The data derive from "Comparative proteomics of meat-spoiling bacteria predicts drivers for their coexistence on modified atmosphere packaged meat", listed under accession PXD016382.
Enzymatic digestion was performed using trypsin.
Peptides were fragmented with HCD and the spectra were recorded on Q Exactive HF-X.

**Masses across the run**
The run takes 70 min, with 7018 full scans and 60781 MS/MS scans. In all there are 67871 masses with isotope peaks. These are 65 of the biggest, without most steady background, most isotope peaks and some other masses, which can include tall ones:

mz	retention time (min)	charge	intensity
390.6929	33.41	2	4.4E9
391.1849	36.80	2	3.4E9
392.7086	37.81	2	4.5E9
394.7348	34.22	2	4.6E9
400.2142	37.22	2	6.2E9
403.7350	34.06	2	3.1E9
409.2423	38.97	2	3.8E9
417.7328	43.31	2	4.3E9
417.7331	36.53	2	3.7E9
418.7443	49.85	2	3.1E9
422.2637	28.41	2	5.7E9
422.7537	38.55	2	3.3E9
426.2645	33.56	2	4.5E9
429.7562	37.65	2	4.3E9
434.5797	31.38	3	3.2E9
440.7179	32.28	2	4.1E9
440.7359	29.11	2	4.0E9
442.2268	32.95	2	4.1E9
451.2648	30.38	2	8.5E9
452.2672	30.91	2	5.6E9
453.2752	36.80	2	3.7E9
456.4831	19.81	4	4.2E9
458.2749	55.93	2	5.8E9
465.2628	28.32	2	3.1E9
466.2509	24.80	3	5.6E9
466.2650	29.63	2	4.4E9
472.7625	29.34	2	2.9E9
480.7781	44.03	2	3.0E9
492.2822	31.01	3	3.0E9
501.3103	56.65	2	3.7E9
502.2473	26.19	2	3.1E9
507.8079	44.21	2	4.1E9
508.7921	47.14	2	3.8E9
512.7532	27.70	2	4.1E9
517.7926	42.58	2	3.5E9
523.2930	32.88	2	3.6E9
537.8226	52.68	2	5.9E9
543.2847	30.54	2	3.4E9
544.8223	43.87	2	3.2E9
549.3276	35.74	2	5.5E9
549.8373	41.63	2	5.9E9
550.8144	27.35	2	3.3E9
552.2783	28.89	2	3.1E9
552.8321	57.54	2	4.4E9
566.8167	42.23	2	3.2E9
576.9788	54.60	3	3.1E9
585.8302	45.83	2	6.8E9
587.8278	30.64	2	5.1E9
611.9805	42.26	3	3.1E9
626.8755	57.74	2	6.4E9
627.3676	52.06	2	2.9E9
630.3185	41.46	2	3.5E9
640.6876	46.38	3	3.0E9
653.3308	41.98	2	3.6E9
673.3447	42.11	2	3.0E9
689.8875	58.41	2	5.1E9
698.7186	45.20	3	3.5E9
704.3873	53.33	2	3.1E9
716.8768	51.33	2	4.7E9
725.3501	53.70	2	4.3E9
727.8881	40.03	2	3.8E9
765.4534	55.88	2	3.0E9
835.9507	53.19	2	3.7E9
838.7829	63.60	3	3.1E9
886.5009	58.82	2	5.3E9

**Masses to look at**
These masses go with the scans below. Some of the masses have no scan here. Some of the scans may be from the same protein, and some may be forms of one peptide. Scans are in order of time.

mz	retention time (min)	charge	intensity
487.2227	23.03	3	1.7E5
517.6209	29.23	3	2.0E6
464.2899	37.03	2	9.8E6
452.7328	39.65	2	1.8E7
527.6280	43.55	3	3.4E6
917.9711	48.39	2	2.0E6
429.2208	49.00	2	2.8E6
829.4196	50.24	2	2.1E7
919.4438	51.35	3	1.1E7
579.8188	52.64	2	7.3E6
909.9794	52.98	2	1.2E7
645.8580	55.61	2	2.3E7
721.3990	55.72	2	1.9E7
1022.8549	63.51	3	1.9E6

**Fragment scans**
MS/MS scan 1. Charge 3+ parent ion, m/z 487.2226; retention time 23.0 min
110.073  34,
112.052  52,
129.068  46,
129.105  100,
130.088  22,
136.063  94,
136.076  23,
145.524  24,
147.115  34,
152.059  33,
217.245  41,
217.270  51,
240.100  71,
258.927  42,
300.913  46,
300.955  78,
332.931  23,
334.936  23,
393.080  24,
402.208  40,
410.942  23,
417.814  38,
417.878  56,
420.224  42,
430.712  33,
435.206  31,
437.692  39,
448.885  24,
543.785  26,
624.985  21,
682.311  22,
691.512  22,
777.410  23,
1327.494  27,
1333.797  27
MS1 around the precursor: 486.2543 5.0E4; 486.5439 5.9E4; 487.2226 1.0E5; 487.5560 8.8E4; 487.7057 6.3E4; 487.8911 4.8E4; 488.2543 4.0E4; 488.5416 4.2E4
Top candidate: not identified

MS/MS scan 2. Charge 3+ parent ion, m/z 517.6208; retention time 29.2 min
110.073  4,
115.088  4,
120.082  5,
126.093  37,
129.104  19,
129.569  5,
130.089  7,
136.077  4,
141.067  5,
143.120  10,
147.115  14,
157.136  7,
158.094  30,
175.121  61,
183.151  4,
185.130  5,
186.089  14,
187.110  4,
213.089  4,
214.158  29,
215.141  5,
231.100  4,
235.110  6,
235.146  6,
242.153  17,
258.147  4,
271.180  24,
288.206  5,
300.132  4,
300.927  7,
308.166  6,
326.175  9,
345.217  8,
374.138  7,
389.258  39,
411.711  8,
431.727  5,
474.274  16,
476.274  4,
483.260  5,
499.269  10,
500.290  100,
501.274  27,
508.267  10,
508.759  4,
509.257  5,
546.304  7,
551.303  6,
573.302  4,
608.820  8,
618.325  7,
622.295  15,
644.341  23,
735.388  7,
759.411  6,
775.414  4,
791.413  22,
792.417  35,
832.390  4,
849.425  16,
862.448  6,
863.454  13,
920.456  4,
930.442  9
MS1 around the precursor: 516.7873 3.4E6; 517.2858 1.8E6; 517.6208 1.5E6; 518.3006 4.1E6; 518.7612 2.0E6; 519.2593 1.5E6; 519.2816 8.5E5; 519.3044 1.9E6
Top candidate: no reliable match

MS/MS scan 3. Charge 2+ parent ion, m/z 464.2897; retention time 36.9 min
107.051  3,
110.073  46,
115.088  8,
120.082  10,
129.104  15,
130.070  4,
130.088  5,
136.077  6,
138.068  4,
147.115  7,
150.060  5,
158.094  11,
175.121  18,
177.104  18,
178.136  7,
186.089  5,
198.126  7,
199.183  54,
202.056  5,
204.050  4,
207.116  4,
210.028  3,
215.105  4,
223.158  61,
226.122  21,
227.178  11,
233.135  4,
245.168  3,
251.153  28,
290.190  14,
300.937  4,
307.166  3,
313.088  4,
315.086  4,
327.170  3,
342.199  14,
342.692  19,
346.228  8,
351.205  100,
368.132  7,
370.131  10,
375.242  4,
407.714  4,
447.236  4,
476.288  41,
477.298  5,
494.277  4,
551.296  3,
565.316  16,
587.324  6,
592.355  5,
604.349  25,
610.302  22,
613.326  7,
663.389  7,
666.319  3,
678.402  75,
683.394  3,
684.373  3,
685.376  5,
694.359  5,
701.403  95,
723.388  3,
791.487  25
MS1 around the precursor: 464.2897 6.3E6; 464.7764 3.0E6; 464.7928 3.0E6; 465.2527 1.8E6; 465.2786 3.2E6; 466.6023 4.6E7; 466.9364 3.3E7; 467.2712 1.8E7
Top candidate: LIPQTISR - 99%
Protein: Ribosomal protein L11 methyltransferase (prmA, A0AB35G0N4)
Assignments: y6++ = 351.21, y6+ = 701.40, a2+ = 199.18, y4+ = 476.29, y5+ = 604.35, PQ internal = 226.12, y6-NH3++ = 342.69, y1+ = 175.12, y6-H2O++ = 342.20, y1-NH3+ = 158.09, b2+ = 227.18, PQ-CO internal = 198.13, y5-NH3+ = 587.32, y3+ = 375.24, y6-NH3+ = 684.37, PQT internal = 327.17, y6-H2O+ = 683.39

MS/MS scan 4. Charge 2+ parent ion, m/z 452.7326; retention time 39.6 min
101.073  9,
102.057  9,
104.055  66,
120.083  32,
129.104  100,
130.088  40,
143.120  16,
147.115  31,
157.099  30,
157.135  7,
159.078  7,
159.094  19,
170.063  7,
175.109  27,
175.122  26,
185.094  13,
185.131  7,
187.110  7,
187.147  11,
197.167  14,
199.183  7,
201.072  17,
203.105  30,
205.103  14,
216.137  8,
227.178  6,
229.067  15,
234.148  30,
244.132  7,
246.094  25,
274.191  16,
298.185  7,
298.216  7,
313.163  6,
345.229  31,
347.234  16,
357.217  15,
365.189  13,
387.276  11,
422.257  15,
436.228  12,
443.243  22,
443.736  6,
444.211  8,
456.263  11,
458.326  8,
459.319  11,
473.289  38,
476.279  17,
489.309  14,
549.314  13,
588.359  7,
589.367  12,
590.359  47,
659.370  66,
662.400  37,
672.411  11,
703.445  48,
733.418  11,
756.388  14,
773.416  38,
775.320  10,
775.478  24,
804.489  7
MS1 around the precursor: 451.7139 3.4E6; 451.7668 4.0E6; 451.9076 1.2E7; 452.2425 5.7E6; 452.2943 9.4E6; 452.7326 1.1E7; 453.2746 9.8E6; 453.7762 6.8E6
Top candidate: MNWQAVR - 99%
Protein: Ribosomal protein L11 methyltransferase (prmA, A0AB35G0N4)
Assignments: y5+ = 659.37, imm M = 104.06, y4+ = 473.29, y6+ = 773.42, y3+ = 345.23, y1+ = 175.12, b2+ = 246.09, imm W = 159.09, y2+ = 274.19, b2-NH3+ = 229.07, y6-NH3+ = 756.39, y4-NH3+ = 456.26, imm Q = 101.07
Probable second peptide in the scan: TTLTAAISK/2 at m/z 453.27, with y1+ = 147.12, b2+ = 203.11, y2+ = 234.15, y3+ = 347.23, y5+ = 489.31, y6+ = 590.36, y7+ = 703.45, y8+ = 804.49

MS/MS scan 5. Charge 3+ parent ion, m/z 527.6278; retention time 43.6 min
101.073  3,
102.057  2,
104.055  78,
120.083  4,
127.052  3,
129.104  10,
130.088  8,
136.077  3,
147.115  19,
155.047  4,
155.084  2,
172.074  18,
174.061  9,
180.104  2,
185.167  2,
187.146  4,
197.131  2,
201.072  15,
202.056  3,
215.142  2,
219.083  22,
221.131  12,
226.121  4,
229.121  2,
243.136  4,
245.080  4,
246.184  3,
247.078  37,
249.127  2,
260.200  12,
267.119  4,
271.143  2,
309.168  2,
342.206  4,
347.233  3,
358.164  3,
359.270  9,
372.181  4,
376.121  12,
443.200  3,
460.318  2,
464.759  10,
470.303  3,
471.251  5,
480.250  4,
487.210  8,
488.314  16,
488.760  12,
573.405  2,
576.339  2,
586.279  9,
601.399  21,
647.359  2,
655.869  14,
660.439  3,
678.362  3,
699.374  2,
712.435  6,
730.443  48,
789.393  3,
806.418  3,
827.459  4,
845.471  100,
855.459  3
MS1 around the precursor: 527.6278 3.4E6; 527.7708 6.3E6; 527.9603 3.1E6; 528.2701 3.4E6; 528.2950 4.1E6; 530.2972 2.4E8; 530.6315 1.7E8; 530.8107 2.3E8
Top candidate: no peptide assigned

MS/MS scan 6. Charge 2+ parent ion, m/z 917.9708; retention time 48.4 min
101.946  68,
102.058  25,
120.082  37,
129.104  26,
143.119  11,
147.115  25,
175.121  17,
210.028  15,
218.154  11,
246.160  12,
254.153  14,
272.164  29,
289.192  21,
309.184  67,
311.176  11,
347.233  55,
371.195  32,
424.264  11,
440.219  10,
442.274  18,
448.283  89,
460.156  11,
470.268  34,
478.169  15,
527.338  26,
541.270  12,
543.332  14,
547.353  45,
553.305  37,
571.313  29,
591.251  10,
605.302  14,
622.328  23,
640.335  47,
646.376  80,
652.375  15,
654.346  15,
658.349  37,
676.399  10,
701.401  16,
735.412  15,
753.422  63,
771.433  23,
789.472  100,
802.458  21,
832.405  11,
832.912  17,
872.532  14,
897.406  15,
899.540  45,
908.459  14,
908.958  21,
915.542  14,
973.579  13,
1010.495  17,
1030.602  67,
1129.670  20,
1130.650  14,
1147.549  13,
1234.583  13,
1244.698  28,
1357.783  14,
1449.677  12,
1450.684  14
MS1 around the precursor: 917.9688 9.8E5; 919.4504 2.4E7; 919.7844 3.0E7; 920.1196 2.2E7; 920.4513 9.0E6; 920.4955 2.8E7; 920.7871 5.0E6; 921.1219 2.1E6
Top candidate: GGESM(+15.99)IDVGTGSGVLAVAAK - 90%
Protein: Ribosomal protein L11 methyltransferase (prmA, A0AB35G0N4)
Assignments: y12+ = 1030.60, y3-NH3+ = 272.16, y14+ = 1244.70, y1-H2O+ = 129.10, y1+ = 147.12, imm E = 102.06, y3+ = 289.19, y13+ = 1129.67, y5-NH3+ = 442.27, b5+ = 478.17, y10+ = 872.53, y15+ = 1357.78, y11+ = 973.58, y2+ = 218.15, b5-H2O+ = 460.16, b6+ = 591.25

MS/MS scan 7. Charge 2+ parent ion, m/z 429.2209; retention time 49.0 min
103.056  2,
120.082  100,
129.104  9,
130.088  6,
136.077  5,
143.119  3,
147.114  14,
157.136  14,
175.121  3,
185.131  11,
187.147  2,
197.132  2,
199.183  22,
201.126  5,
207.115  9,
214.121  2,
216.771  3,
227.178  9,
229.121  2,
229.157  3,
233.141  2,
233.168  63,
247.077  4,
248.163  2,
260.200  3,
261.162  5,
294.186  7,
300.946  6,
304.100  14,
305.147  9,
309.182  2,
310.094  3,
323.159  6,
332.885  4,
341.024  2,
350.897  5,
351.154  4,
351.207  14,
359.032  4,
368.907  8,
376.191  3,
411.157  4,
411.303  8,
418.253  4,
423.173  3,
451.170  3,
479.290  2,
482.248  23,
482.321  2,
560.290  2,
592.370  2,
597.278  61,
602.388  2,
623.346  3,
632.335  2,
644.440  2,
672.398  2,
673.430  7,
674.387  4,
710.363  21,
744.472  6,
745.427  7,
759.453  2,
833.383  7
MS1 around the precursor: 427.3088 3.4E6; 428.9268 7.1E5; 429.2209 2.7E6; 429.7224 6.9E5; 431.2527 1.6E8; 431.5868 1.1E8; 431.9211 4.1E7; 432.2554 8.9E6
Top candidate: FIDMGFK - 99%
Protein: 3-hexulose-6-phosphate synthase (KII88_00435, A0AB35FWT5)
Assignments: imm F = 120.08, a2+ = 233.17, y5+ = 597.28, y4+ = 482.25, y6+ = 710.36, DMG internal = 304.10, y1+ = 147.11, y3+ = 351.21, y1-H2O+ = 129.10, y2+ = 294.19, y1-NH3+ = 130.09, b2+ = 261.16, ID-CO internal = 201.13, DM internal = 247.08, DMGF internal = 451.17, b3+ = 376.19, ID internal = 229.12

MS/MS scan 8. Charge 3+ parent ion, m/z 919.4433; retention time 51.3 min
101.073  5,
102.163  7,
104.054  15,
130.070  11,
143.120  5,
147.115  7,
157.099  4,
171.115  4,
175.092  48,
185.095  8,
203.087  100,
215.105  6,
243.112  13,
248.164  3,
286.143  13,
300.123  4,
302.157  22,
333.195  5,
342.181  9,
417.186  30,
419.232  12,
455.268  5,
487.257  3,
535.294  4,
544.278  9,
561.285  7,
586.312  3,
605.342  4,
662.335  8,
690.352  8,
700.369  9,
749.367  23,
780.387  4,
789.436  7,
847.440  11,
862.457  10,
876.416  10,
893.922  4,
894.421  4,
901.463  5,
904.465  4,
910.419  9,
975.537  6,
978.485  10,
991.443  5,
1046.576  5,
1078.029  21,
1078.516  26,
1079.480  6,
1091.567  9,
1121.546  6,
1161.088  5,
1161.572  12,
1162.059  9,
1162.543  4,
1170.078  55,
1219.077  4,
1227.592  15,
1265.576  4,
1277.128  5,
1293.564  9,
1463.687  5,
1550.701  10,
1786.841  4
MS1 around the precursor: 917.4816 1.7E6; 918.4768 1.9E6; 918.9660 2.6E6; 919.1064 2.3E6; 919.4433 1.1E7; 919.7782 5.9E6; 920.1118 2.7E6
Top candidate: MAVDPSPATVHVSGISQSDWENNWK as its M+1 isotope - 99%
Protein: Ribosomal protein L11 methyltransferase (prmA, A0AB35G0N4)
Assignments: b2+ = 203.09, y21++ = 1170.08, a2+ = 175.09, b4+ = 417.19, b3+ = 302.16, y19++ = 1078.03, imm M = 104.05, y22++ = 1227.59, AVD internal = 286.14, y21-NH3++ = 1161.57, y6+ = 876.42, y13+ = 1550.70, y10+ = 1293.56, PS internal = 185.10, y4+ = 561.29, y1+ = 147.12, VD internal = 215.11, y20++ = 1121.55, imm Q = 101.07, y12+ = 1463.69, y23++ = 1277.13, y2+ = 333.20, y7+ = 991.44, AV-CO internal = 143.12, y15++ isotope = 894.42, y15+ = 1786.84, y22-NH3++ = 1219.08, AV internal = 171.12, PS-CO internal = 157.10, y15++ = 893.92, DPS internal = 300.12

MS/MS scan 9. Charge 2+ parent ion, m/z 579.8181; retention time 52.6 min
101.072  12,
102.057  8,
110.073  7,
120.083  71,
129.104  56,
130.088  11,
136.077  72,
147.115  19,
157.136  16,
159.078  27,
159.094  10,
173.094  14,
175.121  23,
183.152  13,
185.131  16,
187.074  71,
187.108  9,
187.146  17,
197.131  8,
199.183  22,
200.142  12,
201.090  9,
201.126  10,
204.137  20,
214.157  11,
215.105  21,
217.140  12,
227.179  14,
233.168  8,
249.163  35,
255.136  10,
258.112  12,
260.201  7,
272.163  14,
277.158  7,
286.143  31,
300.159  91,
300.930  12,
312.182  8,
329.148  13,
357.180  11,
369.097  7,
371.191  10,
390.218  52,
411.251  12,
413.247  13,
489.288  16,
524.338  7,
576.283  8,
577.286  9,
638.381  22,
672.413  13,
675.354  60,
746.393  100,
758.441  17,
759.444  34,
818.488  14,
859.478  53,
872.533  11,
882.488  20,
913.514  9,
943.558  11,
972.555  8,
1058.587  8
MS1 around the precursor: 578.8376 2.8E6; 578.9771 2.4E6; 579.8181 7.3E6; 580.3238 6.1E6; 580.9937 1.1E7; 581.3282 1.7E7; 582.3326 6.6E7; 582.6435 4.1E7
Top candidate: DALLAGEVWGK - 99%
Protein: 3-hexulose-6-phosphate synthase (KII88_00435, A0AB35FWT5)
Assignments: y7+ = 746.39, b3+ = 300.16, b2+ = 187.07, y6+ = 675.35, y1-H2O+ = 129.10, y8+ = 859.48, y3+ = 390.22, a2+ = 159.08, LL-CO internal = 199.18, y2+ = 204.14, y1+ = 147.12, AL-CO internal = 157.14, y4+ = 489.29, AL internal = 185.13, a3+ = 272.16, LL internal = 227.18, b4+ = 413.25, AGE internal = 258.11, AGEV internal = 357.18, y1-NH3+ = 130.09, imm W = 159.09, y2-NH3+ = 187.11, imm E = 102.06, y9+ = 972.56
Probable second peptide in the scan: VDALSFIVHR/2 at m/z 578.84, with y1+ = 175.12, b2+ = 215.11, b3+ = 286.14, y2+ = 312.18, y3+ = 411.25, y4+ = 524.34, y6+ = 758.44

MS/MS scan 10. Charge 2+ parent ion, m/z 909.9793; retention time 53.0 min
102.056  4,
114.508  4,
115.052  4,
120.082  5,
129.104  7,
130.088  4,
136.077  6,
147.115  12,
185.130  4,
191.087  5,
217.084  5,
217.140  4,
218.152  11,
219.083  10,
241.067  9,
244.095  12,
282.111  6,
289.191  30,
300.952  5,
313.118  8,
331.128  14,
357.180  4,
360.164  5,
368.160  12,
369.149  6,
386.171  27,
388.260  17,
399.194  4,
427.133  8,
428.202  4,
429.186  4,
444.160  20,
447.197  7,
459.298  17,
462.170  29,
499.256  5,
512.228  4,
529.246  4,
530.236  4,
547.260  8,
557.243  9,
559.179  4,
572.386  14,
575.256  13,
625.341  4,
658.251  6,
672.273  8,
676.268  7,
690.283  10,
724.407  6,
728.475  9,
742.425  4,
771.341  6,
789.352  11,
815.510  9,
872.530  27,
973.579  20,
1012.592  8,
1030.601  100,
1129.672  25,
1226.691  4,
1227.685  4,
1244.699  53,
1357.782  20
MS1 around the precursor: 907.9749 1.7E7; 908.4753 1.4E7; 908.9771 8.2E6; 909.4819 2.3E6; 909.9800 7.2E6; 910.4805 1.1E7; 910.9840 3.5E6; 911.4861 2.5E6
Compared with scan 6, this peptide measures about 15.98 Da lighter. The peaks in common include scan 6's y2+, y3+, y10+, y11+, y12+, y13+, y14+ and y15+. Shifted by that mass: scan 6's b6+ to 575.26.
Top candidate: GGESMIDVGTGSGVLAVAAK - 99%
Protein: Ribosomal protein L11 methyltransferase (prmA, A0AB35G0N4)
Assignments: y12+ = 1030.60, y14+ = 1244.70, y3+ = 289.19, b5+ = 462.17, y10+ = 872.53, y13+ = 1129.67, b5-H2O+ = 444.16, y15+ = 1357.78, y11+ = 973.58, y4+ = 388.26, y5+ = 459.30, y6+ = 572.39, b4+ = 331.13, b6+ = 575.26, b3+ = 244.10, y1+ = 147.12, y2+ = 218.15, b8+ = 789.35, b7+ = 690.28, SM internal = 219.08, b6-H2O+ = 557.24, y8+ = 728.48, y9+ = 815.51, a6+ = 547.26, y12-H2O+ = 1012.59, b4-H2O+ = 313.12, b7-H2O+ = 672.27, y1-H2O+ = 129.10, SMID internal = 447.20, b8-H2O+ = 771.34, SM-CO internal = 191.09, MID internal = 360.16, ES internal = 217.08, LA internal = 185.13, imm E = 102.06, y14-H2O+ isotope = 1227.69, y14-H2O+ = 1226.69, y1-NH3+ = 130.09, b2+ = 115.05

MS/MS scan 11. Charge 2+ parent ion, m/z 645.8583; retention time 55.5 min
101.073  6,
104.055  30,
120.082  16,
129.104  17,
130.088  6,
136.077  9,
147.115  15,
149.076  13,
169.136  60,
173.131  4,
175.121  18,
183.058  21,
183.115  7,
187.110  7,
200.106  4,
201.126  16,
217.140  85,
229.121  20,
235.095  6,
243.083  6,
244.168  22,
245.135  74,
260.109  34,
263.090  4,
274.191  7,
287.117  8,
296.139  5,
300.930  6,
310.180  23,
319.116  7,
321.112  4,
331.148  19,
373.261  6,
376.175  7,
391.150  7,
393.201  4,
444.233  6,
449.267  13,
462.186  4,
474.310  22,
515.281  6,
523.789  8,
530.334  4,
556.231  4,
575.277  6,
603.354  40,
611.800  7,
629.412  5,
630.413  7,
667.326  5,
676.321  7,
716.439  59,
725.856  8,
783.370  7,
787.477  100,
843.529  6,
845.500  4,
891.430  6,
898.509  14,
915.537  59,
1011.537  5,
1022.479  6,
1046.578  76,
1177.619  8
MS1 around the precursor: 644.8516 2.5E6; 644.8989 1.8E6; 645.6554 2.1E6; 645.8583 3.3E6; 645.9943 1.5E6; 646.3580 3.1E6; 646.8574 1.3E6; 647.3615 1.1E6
Top candidate: LMMQALETVVR - 99%
Protein: Ribosomal protein L11 methyltransferase (prmA, A0AB35G0N4)
Assignments: y7+ = 787.48, a2+ = 217.14, y9+ = 1046.58, b2+ = 245.14, y6+ = 716.44, y8+ = 915.54, y5+ = 603.35, MQ internal = 260.11, imm M = 104.06, y4+ = 474.31, MQA internal = 331.15, y1+ = 175.12, TV internal = 201.13, y8-NH3+ = 898.51, y8-H2O++ = 449.27, y9++ = 523.79, y10+ = 1177.62, y2+ = 274.19, TV-H2O internal = 183.12, MMQ internal = 391.15, b3+ = 376.18, y9-NH3++ = 515.28, b5+ = 575.28, MM-CO internal = 235.10, y3+ = 373.26, imm Q = 101.07, MQAL internal = 444.23, MM internal = 263.09, MMQA internal = 462.19, TV-CO internal = 173.13, QA internal = 200.11

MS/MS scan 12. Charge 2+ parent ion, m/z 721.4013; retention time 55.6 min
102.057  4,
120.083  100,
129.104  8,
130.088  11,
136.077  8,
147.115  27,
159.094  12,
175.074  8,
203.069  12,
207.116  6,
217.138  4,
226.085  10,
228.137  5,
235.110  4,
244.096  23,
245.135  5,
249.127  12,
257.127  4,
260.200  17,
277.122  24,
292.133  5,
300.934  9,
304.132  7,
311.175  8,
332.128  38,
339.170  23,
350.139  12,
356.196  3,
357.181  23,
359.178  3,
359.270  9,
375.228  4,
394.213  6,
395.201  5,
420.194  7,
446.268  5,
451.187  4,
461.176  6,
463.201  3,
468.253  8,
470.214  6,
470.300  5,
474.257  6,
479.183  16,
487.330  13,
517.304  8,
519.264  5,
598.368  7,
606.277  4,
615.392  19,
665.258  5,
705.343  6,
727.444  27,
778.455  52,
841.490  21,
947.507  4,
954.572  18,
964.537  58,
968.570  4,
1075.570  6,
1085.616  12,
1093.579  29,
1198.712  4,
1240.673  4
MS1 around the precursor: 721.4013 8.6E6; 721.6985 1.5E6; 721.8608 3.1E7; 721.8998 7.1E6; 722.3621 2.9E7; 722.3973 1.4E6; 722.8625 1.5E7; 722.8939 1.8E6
Top candidate: ENLMLNPIAADIK - 99%
Protein: Ribosomal protein L11 methyltransferase (prmA, A0AB35G0N4)
Assignments: y1+ = 147.12, y7+ = 727.44, b2+ = 244.10, b3+ = 357.18, b3-H2O+ = 339.17, y8+ = 841.49, y9+ = 954.57, y2+ = 260.20, y10+ = 1085.62, y1-NH3+ = 130.09, b2-H2O+ = 226.09, y1-H2O+ = 129.10, PIAAD internal = 468.25, y5+ = 517.30, b4-H2O+ = 470.21, y4+ = 446.27, y11+ = 1198.71, a1+ = 102.06, y3+ = 375.23, NLM internal = 359.18
Probable second peptide in the scan: DSFEWYQQVIK/2 at m/z 721.86, with b2+ = 203.07, b3+ = 350.14, y3+ = 359.27, b4+ = 479.18, y4+ = 487.33, y5+ = 615.39, y6+ = 778.46, y7+ = 964.54, y8+ = 1093.58

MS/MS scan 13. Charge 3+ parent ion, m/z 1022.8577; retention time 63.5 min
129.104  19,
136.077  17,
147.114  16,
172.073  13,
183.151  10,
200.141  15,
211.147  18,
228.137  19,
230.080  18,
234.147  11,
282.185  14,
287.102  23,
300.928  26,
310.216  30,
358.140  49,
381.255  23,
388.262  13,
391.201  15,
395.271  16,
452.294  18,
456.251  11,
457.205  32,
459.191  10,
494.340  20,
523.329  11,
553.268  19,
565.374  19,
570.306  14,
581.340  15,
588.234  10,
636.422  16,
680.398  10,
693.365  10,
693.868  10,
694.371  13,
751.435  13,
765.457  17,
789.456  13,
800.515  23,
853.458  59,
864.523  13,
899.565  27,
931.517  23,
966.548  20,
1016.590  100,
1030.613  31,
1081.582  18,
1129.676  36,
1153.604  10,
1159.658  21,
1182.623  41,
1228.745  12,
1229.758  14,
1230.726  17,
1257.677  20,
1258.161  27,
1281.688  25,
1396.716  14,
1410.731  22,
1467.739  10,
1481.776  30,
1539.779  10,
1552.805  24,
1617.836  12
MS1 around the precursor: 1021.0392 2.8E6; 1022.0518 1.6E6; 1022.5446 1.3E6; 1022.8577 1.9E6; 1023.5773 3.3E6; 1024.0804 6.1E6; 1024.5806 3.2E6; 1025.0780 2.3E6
Top candidate: no confident match

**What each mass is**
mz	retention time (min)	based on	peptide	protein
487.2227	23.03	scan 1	no label	-
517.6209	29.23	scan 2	no label	-
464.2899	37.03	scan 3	LIPQTISR	prmA
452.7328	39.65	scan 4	MNWQAVR	prmA
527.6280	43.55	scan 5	no label	-
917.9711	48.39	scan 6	GGESM(+15.99)IDVGTGSGVLAVAAK	prmA
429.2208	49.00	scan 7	FIDMGFK	3-hexulose-6-phosphate synthase (A0AB35FWT5)
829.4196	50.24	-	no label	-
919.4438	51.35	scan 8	MAVDPSPATVHVSGISQSDWENNWK as its M+1 isotope	prmA
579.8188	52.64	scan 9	DALLAGEVWGK	3-hexulose-6-phosphate synthase (A0AB35FWT5)
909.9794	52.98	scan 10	GGESMIDVGTGSGVLAVAAK	prmA
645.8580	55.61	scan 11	LMMQALETVVR	prmA
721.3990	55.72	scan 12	ENLMLNPIAADIK	prmA
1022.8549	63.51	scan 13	no label	-

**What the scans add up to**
- Scans 3, 4, 6, 8, 10, 11 and 12: 6 peptides of Ribosomal protein L11 methyltransferase (prmA, A0AB35G0N4). These scans cover residues 1-7, 67-91, 140-170, 192-204 and 234-241 of its 291 residues.
- Scans 7 and 9: 2 peptides of 3-hexulose-6-phosphate synthase (KII88_00435, A0AB35FWT5). These scans cover residues 136-146 and 155-161 of its 212 residues.